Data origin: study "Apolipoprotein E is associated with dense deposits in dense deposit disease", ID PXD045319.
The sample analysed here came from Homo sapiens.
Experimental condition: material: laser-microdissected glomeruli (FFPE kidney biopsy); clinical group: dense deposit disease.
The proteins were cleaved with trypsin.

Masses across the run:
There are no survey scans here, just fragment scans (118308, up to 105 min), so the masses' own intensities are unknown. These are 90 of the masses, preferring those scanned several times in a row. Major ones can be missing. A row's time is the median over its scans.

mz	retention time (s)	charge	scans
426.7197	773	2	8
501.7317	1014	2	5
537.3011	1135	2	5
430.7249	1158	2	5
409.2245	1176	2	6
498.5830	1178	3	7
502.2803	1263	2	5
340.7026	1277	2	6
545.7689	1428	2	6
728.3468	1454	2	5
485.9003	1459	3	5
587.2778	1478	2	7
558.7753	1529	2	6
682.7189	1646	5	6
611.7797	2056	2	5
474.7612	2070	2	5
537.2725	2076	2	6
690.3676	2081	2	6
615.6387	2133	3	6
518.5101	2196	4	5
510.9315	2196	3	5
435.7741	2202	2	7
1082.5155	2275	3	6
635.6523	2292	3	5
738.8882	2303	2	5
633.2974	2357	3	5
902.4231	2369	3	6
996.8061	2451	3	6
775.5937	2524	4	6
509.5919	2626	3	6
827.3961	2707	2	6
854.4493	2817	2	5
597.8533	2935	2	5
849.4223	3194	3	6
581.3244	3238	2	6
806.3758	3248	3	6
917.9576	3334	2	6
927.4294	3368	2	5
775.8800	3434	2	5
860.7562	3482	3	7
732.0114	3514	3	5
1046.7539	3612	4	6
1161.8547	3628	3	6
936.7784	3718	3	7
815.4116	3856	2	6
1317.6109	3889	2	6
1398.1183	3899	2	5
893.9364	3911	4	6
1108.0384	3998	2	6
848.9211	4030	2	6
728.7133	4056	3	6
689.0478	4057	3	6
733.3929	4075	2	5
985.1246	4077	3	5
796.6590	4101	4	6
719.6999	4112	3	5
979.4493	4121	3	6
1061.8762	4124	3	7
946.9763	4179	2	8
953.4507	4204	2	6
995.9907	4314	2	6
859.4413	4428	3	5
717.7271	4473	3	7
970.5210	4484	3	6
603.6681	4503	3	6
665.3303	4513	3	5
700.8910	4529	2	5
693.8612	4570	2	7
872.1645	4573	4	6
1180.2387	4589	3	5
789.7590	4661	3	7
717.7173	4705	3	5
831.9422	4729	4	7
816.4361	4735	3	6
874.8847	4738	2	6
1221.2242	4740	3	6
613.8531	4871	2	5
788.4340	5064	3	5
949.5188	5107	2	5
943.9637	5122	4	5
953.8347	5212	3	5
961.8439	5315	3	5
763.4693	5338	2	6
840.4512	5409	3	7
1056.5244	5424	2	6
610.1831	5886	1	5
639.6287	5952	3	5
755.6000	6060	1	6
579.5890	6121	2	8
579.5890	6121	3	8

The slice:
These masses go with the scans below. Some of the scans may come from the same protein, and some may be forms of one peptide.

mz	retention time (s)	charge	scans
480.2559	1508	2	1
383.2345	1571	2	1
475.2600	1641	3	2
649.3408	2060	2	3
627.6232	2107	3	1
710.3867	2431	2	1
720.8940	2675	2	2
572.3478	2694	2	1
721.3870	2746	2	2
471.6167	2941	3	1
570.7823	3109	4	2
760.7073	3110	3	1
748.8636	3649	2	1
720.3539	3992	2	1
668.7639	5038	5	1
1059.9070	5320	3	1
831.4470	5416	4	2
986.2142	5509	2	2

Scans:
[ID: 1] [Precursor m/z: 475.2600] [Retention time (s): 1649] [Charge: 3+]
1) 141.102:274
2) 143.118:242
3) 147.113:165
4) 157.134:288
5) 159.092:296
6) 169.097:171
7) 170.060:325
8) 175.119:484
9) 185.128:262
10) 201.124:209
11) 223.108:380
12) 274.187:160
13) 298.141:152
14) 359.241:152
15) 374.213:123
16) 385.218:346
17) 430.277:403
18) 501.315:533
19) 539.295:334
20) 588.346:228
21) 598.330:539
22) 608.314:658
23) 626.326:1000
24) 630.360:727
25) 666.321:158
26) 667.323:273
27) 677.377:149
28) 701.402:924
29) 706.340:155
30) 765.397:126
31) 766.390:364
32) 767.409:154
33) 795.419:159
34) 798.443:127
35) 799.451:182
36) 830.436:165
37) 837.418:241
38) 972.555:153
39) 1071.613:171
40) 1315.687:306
Labelled peaks: 175.12 = y1 +R; 359.24 = y3 +AL; 430.28 = y4 +A; 501.32 = y5 +A; 630.36 = y6 +E; 798.44 = y8 +PA; 385.22 = b3 +RVE; 539.30 = b5 +PG; 626.33 = b6 +S; 608.31 = b6-H2O; 598.33 = a6; 141.10 = internal-PA-CO; 157.13 = internal-AL-CO; 169.10 = internal-PA; 185.13 = internal-AL; 298.14 = internal-PAE
Call: RVEPGSPAEAAALR
Assignment confidence: 99%

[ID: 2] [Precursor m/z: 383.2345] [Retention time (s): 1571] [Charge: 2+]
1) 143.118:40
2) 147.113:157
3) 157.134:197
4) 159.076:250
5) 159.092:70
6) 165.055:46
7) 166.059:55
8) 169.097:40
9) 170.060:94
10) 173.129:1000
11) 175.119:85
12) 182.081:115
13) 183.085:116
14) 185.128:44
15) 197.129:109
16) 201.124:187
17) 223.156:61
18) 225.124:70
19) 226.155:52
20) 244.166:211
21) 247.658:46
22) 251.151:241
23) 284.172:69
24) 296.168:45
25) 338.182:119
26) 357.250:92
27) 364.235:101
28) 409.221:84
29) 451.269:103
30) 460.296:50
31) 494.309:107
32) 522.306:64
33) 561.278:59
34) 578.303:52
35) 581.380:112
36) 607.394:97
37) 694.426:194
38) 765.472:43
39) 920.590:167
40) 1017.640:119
Labelled peaks: 147.11 = y1 +K; 244.17 = y2 +P; 357.25 = y3 +L; 251.15 = b2 +LH; 409.22 = b4 +GT; 522.31 = b5 +L; 226.16 = y2-H2O; 223.16 = a2; 494.31 = a5
Call: LHGTLPK
Assignment confidence: 98%

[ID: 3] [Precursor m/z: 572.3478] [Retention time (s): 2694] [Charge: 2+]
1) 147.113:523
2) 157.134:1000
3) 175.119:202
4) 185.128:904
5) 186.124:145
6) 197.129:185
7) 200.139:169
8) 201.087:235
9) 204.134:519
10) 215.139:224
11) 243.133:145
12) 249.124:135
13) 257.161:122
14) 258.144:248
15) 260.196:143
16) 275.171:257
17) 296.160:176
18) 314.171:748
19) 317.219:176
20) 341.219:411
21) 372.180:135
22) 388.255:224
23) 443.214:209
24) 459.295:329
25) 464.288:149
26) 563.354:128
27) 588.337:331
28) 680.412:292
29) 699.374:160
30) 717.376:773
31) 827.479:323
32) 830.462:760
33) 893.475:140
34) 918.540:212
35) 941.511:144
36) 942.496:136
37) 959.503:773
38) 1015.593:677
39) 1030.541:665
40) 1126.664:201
Labelled peaks: 147.11 = y1 +K; 204.13 = y2 +G; 317.22 = y3 +L; 464.29 = y4 +F; 563.35 = y5 +V; 918.54 = y8 +NLQ; 1015.59 = y9 +P; 680.41 = b6; 827.48 = b7 +F; 186.12 = y2-H2O; 341.22 = internal-LQV
Call: KPNLQVFLGK
Assignment confidence: 99%
Probable second peptide in the scan: LAELEEALQK (2+, m/z 572.32): 185.13 = b2; 275.17 = y2; 314.17 = b3; 388.26 = y3; 459.30 = y4; 588.34 = y5; 717.38 = y6; 830.46 = y7; 959.50 = y8; 1030.54 = y9

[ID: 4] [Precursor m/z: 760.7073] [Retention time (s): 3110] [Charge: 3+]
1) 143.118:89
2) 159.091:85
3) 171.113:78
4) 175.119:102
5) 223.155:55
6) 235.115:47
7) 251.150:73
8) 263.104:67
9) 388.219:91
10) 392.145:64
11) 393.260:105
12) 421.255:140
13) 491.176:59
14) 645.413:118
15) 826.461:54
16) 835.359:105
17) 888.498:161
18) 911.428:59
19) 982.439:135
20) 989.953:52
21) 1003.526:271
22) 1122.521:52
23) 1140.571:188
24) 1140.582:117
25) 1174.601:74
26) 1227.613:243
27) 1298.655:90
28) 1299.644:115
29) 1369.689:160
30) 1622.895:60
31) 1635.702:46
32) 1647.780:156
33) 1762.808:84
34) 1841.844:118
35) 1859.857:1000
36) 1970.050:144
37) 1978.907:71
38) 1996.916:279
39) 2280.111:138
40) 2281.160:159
Labelled peaks: 175.12 = y1 +R; 645.41 = y5; 888.50 = y7 +QD; 1003.53 = y8 +D; 1140.58 = y9 +H; 1227.61 = y10 +S; 1298.66 = y11 +A; 1369.69 = y12 +A; 1647.78 = y14 +YD; 1762.81 = y15 +D; 1859.86 = y16 +P; 1996.92 = y17 +H; 171.11 = b2 +AV; 421.26 = b4 +IH; 911.43 = b8; 1635.70 = b15; 1841.84 = y16-H2O; 1978.91 = y17-H2O; 989.95 = y17-H2O^2; 1122.52 = b11-H2O; 143.12 = a2; 393.26 = a4; 2280.11 = p; 223.16 = internal-IH-CO; 251.15 = internal-IH; 491.18 = internal-PDYD
Call: AVIHPDYDAASHDQDIMLLR
Assignment confidence: 99%

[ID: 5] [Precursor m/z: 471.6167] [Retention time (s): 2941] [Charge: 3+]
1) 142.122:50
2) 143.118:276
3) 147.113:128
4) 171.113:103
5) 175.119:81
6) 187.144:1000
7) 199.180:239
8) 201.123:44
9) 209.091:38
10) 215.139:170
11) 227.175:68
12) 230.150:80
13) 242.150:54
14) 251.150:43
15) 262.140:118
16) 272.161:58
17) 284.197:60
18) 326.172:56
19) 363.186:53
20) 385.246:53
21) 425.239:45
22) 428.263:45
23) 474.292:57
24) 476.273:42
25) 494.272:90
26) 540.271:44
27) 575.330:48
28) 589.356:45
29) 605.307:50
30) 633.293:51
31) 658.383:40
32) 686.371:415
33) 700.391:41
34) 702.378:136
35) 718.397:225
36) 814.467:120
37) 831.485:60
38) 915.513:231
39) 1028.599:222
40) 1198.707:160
Labelled peaks: 147.11 = y1 +K; 262.14 = y2 +D; 474.29 = y4 +LV; 686.37 = y6 +PD; 814.47 = y7 +K; 915.51 = y8 +T; 1028.60 = y9 +L; 1198.71 = y11 +GI; 215.14 = b2 +TI; 272.16 = b3 +G; 385.25 = b4 +I; 187.14 = a2; 143.12 = internal-IG-CO; 171.11 = internal-IG; 199.18 = internal-IL-CO; 227.18 = internal-IL; 230.15 = internal-TK; 284.20 = internal-IGI; 326.17 = internal-PDL; 425.24 = internal-PDLV
Call: TIGILTKPDLVDK
Assignment confidence: 99%

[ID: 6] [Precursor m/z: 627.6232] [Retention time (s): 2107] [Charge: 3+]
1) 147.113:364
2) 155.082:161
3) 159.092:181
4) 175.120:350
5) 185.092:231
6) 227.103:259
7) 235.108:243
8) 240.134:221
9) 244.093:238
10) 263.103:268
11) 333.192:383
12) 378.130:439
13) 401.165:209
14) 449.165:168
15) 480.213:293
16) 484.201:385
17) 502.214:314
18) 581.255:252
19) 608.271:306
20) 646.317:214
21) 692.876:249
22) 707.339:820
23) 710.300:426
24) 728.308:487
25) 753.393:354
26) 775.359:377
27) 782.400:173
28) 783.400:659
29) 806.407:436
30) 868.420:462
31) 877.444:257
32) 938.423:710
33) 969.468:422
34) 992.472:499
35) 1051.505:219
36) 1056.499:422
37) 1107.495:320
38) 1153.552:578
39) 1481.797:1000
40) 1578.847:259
Labelled peaks: 147.11 = y1 +K; 333.19 = y2 +W; 753.39 = y6; 868.42 = y7 +D; 969.47 = y8 +T; 1056.50 = y9 +S; 1153.55 = y10 +P; 502.21 = b4; 728.31 = b6 +PE; 240.13 = b2-H2O; 185.09 = b3-H2O^2; 484.20 = b4-H2O; 581.26 = b5-H2O; 710.30 = b6-H2O; 401.17 = internal-PSTD; 159.09 = immonium W
Call: EKEDPEPSTDGTYVWK
Assignment confidence: 99%
Probable second peptide in the scan: FDDAVVQSDMK (2+, m/z 627.79): 263.10 = b2; 378.13 = b3; 449.17 = b4; 480.21 = y4; 608.27 = y5; 707.34 = y6; 775.36 = b7; 806.41 = y7; 877.44 = y8; 992.47 = y9; 1107.50 = y10

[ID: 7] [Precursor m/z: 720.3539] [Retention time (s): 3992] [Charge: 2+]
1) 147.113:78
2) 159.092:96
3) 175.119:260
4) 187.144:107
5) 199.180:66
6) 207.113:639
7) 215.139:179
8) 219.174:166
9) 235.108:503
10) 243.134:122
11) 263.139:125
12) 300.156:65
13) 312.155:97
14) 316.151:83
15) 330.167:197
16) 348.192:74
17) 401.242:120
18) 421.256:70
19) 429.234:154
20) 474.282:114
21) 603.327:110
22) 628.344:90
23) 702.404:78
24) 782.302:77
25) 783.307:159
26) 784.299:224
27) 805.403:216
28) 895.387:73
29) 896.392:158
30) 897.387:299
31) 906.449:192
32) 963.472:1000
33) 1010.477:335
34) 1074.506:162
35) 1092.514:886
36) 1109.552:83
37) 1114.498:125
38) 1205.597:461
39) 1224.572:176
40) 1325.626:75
Labelled peaks: 175.12 = y1 +R; 474.28 = y3 +WL; 603.33 = y4 +E; 805.40 = y6 +CV; 906.45 = y7 +T; 963.47 = y8 +G; 1092.51 = y9 +E; 1205.60 = y10 +L; 235.11 = b2 +AY; 348.19 = b3 +L; 1074.51 = y9-H2O; 207.11 = a2; 215.14 = internal-LE-CO; 243.13 = internal-LE; 300.16 = internal-LEG; 159.09 = immonium W
Call: AYLEGTCVEWLR
Assignment confidence: 99%

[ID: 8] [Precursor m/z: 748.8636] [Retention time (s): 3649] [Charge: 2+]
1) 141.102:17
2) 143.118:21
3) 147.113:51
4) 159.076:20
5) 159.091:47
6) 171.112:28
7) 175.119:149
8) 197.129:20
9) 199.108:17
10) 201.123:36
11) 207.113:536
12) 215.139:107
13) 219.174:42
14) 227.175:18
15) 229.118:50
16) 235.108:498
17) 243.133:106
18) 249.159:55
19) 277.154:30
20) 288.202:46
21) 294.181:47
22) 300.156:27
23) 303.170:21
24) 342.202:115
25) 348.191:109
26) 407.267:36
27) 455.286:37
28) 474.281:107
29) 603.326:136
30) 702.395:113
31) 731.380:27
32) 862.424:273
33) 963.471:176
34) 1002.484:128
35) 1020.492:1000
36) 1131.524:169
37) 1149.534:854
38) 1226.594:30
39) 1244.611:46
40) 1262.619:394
Compared with scan 7, the neutral mass is about 57.02 Da heavier. The peaks in common include scan 7's b2, b3, y1, y3 and y4. Moved by the same mass: that scan's y6 to 862.42, y7 to 963.47, y8 to 1020.49, y9 to 1149.53, y10 to 1262.62.
Labelled peaks: 175.12 = y1 +R; 288.20 = y2 +L; 474.28 = y3 +W; 603.33 = y4 +E; 702.40 = y5 +V; 862.42 = y6 +C[Carbamidomethyl]; 963.47 = y7 +T; 1020.49 = y8 +G; 1149.53 = y9 +E; 1262.62 = y10 +L; 235.11 = b2 +AY; 348.19 = b3 +L; 1002.48 = y8-H2O; 1131.52 = y9-H2O; 1244.61 = y10-H2O; 207.11 = a2; 159.08 = internal-GT; 201.12 = internal-VE-CO; 215.14 = internal-LE-CO; 229.12 = internal-VE; 243.13 = internal-LE; 249.16 = internal-YL-CO; 277.15 = internal-YL; 300.16 = internal-LEG; 159.09 = immonium W
Call: AYLEGTC[Carbamidomethyl]VEWLR
Assignment confidence: 99%

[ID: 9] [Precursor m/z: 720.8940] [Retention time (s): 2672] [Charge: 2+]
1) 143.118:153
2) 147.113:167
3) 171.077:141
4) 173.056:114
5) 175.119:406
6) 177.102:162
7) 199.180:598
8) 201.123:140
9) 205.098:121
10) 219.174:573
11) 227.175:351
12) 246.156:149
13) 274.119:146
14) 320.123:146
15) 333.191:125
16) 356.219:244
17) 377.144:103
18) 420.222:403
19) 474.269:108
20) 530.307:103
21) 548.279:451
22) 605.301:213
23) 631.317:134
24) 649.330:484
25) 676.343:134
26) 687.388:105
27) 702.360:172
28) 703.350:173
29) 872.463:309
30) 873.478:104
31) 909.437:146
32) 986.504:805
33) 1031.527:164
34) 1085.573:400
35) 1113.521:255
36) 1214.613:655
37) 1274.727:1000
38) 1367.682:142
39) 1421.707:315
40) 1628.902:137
Labelled peaks: 175.12 = y1 +R; 474.27 = y4 +EGL; 687.39 = y6 +NV; 872.46 = y8 +GQ; 986.50 = y9 +N; 1085.57 = y10 +V; 1214.61 = y11 +E; 227.18 = b2 +LI; 356.22 = b3 +E; 199.18 = a2
Call: LIEVNGQNVEGLR
Assignment confidence: 99%

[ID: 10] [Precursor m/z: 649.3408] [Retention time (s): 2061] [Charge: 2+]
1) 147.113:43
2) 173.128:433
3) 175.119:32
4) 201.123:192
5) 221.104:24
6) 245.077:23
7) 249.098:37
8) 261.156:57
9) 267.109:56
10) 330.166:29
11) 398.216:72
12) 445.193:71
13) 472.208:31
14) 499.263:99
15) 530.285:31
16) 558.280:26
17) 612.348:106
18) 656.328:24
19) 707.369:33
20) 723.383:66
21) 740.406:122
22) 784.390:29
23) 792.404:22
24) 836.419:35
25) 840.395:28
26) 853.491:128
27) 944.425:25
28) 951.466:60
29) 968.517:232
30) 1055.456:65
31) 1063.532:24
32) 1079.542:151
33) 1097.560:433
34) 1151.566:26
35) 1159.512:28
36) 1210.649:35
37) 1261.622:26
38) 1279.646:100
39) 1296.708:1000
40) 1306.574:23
Labelled peaks: 147.11 = y1 +K; 261.16 = y2 +N; 398.22 = y3 +H; 499.26 = y4 +T; 612.35 = y5 +L; 740.41 = y6 +Q; 853.49 = y7 +L; 968.52 = y8 +D; 1097.56 = y9 +E; 1210.65 = y10 +L; 201.12 = b2 +SL; 330.17 = b3 +E; 445.19 = b4 +D; 558.28 = b5 +L; 1151.57 = b10; 723.38 = y6-NH3; 1079.54 = y9-H2O; 173.13 = a2; 530.29 = a5; 245.08 = internal-ED
Call: SLEDLQLTHNK
Assignment confidence: 99%

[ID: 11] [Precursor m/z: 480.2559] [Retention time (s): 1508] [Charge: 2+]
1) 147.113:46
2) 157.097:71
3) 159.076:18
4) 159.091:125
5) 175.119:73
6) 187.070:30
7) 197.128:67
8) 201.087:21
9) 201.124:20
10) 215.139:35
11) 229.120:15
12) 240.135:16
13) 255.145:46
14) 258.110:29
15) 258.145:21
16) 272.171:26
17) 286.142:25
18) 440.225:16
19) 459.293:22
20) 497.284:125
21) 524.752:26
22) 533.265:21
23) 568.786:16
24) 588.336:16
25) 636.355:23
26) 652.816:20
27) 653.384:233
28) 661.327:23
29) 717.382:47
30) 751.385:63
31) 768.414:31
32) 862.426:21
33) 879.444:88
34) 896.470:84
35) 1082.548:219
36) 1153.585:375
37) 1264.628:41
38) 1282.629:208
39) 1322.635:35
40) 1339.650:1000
Labelled peaks: 147.11 = y1 +K; 459.29 = y4 +ALQ; 588.34 = y5 +E; 717.38 = y6 +E; 258.15 = y2-NH3; 215.14 = a2
Call: LEEEALQK
Assignment confidence: 90%
Probable second peptide in the scan: VGEAWQDRPGAPR (3+, m/z 480.24): 157.10 = b2; 175.12 = y1; 272.17 = y2; 286.14 = b3; 497.28 = y5; 653.38 = y6; 768.41 = y7; 896.47 = y8; 1082.55 = y9; 1153.59 = y10; 1282.63 = y11; 1339.65 = y12

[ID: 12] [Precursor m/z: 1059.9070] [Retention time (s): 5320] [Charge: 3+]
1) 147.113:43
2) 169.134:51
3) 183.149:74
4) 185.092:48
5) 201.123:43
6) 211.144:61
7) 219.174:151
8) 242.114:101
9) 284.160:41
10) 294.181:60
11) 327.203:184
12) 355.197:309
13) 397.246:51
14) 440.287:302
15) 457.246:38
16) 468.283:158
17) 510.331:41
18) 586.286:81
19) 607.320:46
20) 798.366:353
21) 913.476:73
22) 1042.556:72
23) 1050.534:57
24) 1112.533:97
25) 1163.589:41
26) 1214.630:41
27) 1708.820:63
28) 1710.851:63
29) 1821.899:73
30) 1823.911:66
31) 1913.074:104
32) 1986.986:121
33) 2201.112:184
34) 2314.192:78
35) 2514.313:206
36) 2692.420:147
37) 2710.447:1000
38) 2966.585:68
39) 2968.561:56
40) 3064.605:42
Labelled peaks: 147.11 = y1 +K; 294.18 = y2 +F; 457.25 = y3 +Y; 586.29 = y4 +E; 798.37 = y6 +PD; 1112.53 = y9 +SNI; 1710.85 = y14; 1823.91 = y15 +L; 1986.99 = y16 +Y; 1050.53 = y17^2 +L; 2201.11 = y18 +T; 2314.19 = y19 +L; 2514.31 = y21 +SL; 2710.45 = y23 +PV; 3064.61 = y27; 211.14 = b2 +LP; 355.20 = b4 +SG; 468.28 = b5 +L; 2692.42 = y23-H2O; 183.15 = a2; 327.20 = a4; 440.29 = a5; 185.09 = internal-PS; 201.12 = internal-SL; 242.11 = internal-PSG; 284.16 = internal-PVS; 397.25 = internal-LPVS; 510.33 = internal-PVSLL
Call: LPSGLPVSLLTLYLDNNK[Methyl]ISNIPDEYFK
Assignment confidence: 75%
Could also be: LPSGLPVSLLTLYLD[Methyl]NNKISNIPDEYFK (confidence 5%); none of these (confidence 20%)
The peaks do not settle the modification site.

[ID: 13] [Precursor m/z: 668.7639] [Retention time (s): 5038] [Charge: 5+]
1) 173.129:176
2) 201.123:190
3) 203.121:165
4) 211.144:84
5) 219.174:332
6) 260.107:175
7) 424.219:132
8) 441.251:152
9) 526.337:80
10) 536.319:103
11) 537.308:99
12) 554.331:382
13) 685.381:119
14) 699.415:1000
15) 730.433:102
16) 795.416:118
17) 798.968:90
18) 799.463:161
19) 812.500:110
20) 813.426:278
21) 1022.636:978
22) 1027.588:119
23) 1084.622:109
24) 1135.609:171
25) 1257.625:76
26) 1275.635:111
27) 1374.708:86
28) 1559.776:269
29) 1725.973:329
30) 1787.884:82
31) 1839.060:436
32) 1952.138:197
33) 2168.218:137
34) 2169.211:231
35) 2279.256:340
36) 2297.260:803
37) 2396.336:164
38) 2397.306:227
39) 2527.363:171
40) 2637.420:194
Labelled peaks: 699.42 = y6; 812.50 = y7 +L; 1022.64 = y9 +PL; 730.43 = y13^2; 798.97 = y14^2 +H; 1725.97 = y15 +E; 1839.06 = y16 +I; 1952.14 = y17 +L; 2168.22 = y19 +DT; 1084.62 = y19^2; 2297.26 = y20 +E; 2396.34 = y21 +V; 2527.36 = y22 +M; 441.25 = b5; 554.33 = b6 +I; 685.38 = b7 +M; 813.43 = b8 +Q; 2279.26 = y20-H2O; 2637.42 = y23-H2O; 424.22 = b5-NH3; 536.32 = b6-H2O; 537.31 = b6-NH3; 795.42 = b8-H2O; 526.34 = a6; 211.14 = internal-PL; 260.11 = internal-MQ; 799.46 = y14^2 13C; 2169.21 = y19 13C
Call: QAALGIMQMVEDTLIEHAHTKPLLPSQLVR
Assignment confidence: 99%

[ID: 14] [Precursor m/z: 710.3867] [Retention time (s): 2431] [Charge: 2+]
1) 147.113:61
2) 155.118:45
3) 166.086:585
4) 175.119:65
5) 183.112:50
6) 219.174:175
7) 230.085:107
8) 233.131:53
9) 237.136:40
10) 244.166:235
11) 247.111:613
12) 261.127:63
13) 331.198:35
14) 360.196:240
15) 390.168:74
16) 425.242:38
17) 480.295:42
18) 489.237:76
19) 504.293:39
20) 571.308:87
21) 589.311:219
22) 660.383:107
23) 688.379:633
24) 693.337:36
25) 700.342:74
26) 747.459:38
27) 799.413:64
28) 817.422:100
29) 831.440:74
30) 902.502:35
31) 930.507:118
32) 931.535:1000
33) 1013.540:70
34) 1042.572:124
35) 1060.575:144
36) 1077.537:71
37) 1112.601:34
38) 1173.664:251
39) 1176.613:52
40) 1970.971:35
Labelled peaks: 147.11 = y1 +K; 244.17 = y2 +P; 480.30 = y4 +HV; 747.46 = y7 +GPI; 931.54 = y9 +PS; 1060.58 = y10 +E; 1173.66 = y11 +I; 247.11 = b2 +VM[Oxidation]; 360.20 = b3 +I; 489.24 = b4 +E; 1077.54 = b10; 1176.61 = b11 +V; 1042.57 = y10-H2O; 183.11 = b2-CH4SO; 425.24 = b4-CH4SO; 1013.54 = b10-CH4SO; 233.13 = internal-M[Oxidation]I-CO; 237.14 = internal-HV; 261.13 = internal-M[Oxidation]I; 390.17 = internal-M[Oxidation]IE; 589.31 = internal-PSGPIH
Call: VM[Oxidation]IEPSGPIHVPK
Assignment confidence: 99%

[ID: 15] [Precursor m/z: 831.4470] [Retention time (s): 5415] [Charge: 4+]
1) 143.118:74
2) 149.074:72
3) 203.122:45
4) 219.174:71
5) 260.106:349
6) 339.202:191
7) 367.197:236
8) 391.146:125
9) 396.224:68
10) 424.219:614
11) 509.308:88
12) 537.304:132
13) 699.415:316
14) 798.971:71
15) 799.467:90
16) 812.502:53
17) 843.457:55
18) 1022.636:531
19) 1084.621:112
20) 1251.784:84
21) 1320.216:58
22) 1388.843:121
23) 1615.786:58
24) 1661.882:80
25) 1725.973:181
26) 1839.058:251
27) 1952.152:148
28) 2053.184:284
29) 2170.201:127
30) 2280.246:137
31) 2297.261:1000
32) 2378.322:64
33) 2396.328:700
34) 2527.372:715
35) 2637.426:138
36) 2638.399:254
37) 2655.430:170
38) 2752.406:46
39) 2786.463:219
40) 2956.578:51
Against scan 13, the neutral mass is about 17.02 Da lighter. Recurring here: scan 13's y14^2, y15, y16, y17, y19^2, y20, y21 and y22. Shifted by that mass: that scan's b5 to 424.22, b6 to 537.30.
Labelled peaks: 699.42 = y6; 812.50 = y7 +L; 1022.64 = y9 +PL; 1251.78 = y11 +TK; 1388.84 = y12 +H; 798.97 = y14^2 +HA; 1725.97 = y15 +E; 1839.06 = y16 +I; 1952.15 = y17 +L; 2053.18 = y18 +T; 1084.62 = y19^2 +D; 2297.26 = y20 +E; 2396.33 = y21 +V; 2527.37 = y22 +M; 2655.43 = y23 +Q; 2786.46 = y24 +M; 2956.58 = y26 +GI; 367.20 = b4; 424.22 = b5 +G; 537.30 = b6 +I; 2280.25 = y20-NH3; 2378.32 = y21-H2O; 2637.43 = y23-H2O; 2638.40 = y23-NH3; 339.20 = a4; 396.22 = a5; 509.31 = a6; 1661.88 = p^2; 260.11 = internal-MQ; 391.15 = internal-MQM; 799.47 = y14^2 13C
Call: [Gln->pyro-Glu]-QAALGIMQMVEDTLIEHAHTKPLLPSQLVR
Assignment confidence: 99%

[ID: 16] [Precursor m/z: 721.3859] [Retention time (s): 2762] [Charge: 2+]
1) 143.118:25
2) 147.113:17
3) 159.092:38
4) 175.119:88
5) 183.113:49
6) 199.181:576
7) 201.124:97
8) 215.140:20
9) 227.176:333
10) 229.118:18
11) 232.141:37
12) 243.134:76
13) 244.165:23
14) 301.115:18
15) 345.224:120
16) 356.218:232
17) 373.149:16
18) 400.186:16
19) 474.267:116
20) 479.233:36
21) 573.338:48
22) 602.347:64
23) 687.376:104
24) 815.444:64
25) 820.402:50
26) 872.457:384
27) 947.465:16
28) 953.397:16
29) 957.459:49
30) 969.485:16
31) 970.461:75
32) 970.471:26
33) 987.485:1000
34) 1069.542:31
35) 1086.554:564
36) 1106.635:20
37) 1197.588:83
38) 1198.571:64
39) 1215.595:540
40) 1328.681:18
Compared with scan 9, the neutral mass is about 0.98 Da heavier. The peaks in common include scan 9's b2, b3, y1, y4, y6 and y8. Moved by the same mass: scan 9's y9 to 987.49, y10 to 1086.55, y11 to 1215.60.
Labelled peaks: 175.12 = y1 +R; 345.22 = y3 +GL; 474.27 = y4 +E; 573.34 = y5 +V; 687.38 = y6 +N; 815.44 = y7 +Q; 872.46 = y8 +G; 987.49 = y9 +N[Deamidated]; 1086.55 = y10 +V; 1215.60 = y11 +E; 1328.68 = y12 +I; 227.18 = b2 +LI; 356.22 = b3 +E; 970.46 = y9-NH3; 1197.59 = y11-H2O; 1198.57 = y11-NH3; 199.18 = a2; 201.12 = internal-EV-CO; 215.14 = internal-IE-CO; 229.12 = internal-EV; 243.13 = internal-IE; 301.12 = internal-N[Deamidated]GQ
Call: LIEVN[Deamidated]GQNVEGLR
Assignment confidence: 99%

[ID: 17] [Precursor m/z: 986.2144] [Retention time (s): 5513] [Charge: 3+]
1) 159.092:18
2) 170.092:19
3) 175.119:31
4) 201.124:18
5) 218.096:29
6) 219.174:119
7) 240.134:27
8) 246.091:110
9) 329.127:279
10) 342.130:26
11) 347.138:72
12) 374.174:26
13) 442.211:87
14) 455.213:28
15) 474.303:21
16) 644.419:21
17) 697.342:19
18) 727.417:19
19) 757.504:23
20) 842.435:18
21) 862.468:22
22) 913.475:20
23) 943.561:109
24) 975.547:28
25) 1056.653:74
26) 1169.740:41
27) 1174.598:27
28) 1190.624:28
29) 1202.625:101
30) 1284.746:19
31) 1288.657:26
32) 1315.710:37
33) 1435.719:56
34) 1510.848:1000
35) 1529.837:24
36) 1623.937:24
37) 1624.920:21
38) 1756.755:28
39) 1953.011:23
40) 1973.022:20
Labelled peaks: 1202.63 = y10; 1315.71 = y11 +I; 1529.84 = y13 +TI; 374.17 = b3 +IME; 1624.92 = y14-H2O; 1510.85 = b15-NH3; 201.12 = internal-VT
Call: IMEILATAGNVVTLTIIPSVIYEHMVK with an M+1 precursor
Assignment confidence: 60%
Could also be: none of these (confidence 40%)

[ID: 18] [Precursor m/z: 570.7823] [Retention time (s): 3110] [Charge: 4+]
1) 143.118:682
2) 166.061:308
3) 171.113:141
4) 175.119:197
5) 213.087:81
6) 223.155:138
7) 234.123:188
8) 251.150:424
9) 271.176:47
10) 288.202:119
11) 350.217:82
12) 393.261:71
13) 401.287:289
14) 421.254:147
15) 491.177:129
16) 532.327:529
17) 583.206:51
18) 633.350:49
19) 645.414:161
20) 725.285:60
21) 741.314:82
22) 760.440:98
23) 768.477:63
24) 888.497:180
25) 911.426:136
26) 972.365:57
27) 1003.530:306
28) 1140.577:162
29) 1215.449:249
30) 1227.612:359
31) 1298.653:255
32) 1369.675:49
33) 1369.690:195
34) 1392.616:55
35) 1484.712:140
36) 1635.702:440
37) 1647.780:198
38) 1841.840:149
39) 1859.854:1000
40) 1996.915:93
Same neutral mass as scan 4, in a different charge state and at about the same time. The peaks in common include that scan's y8, y9, y10, y11, y12, y14, y16 and y17.
Labelled peaks: 175.12 = y1 +R; 288.20 = y2 +L; 401.29 = y3 +L; 532.33 = y4 +M; 645.41 = y5 +I; 760.44 = y6 +D; 888.50 = y7 +Q; 1003.53 = y8 +D; 1140.58 = y9 +H; 1227.61 = y10 +S; 1298.65 = y11 +A; 1369.69 = y12 +A; 1484.71 = y13 +D; 1647.78 = y14 +Y; 1859.85 = y16 +PD; 1996.92 = y17 +H; 171.11 = b2 +AV; 421.25 = b4 +IH; 911.43 = b8; 1392.62 = b13; 1635.70 = b15 +QD; 271.18 = y2-NH3; 1841.84 = y16-H2O; 143.12 = a2; 393.26 = a4; 213.09 = internal-PD; 223.16 = internal-IH-CO; 251.15 = internal-IH; 350.22 = internal-VIH; 491.18 = internal-PDYD
Call: AVIHPDYDAASHDQDIMLLR
Assignment confidence: 99%

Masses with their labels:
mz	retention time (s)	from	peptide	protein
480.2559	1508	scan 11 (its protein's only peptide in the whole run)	LEEEALQK	ARHGAP29 (rests on one peptide)
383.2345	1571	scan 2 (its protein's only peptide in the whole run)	LHGTLPK	CCL27 (rests on one peptide)
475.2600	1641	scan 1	RVEPGSPAEAAALR	NHERF2
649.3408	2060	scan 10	SLEDLQLTHNK	LUM
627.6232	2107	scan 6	EKEDPEPSTDGTYVWK	PCYOX1
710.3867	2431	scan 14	VM[Oxidation]IEPSGPIHVPK	NPNT
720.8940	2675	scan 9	LIEVNGQNVEGLR	NHERF2
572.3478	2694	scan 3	KPNLQVFLGK	KLK6
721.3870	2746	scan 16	LIEVN[Deamidated]GQNVEGLR	NHERF2
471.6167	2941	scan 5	TIGILTKPDLVDK	MX1
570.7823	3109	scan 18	AVIHPDYDAASHDQDIMLLR	KLK6
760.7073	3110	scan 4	AVIHPDYDAASHDQDIMLLR	KLK6
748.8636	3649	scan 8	AYLEGTC[Carbamidomethyl]VEWLR	HLA-C
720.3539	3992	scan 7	AYLEGTCVEWLR	HLA-C
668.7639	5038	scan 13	QAALGIMQMVEDTLIEHAHTKPLLPSQLVR	IDE
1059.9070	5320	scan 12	LPSGLPVSLLTLYLDNNK[Methyl]ISNIPDEYFK (site uncertain)	LUM
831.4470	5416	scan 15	[Gln->pyro-Glu]-QAALGIMQMVEDTLIEHAHTKPLLPSQLVR	IDE
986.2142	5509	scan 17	IMEILATAGNVVTLTIIPSVIYEHMVK with an M+1 precursor (uncertain)	SDCBP2, if the peptide is right

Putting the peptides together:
- Scans 1, 9 and 16: 2 peptides of Na(+)/H(+) exchange regulatory cofactor NHE-RF2 (NHERF2, Q15599). These scans cover residues 38-51 and 196-208 of its 337 residues.
- Scans 3, 4 and 18: 2 peptides of Kallikrein-6 (KLK6, Q92876). These scans cover residues 65-74 and 92-111 of its 244 residues.
- Scans 10 and 12: 2 peptides of Lumican (LUM, P51884). These scans cover residues 138-148 and 199-226 of its 338 residues.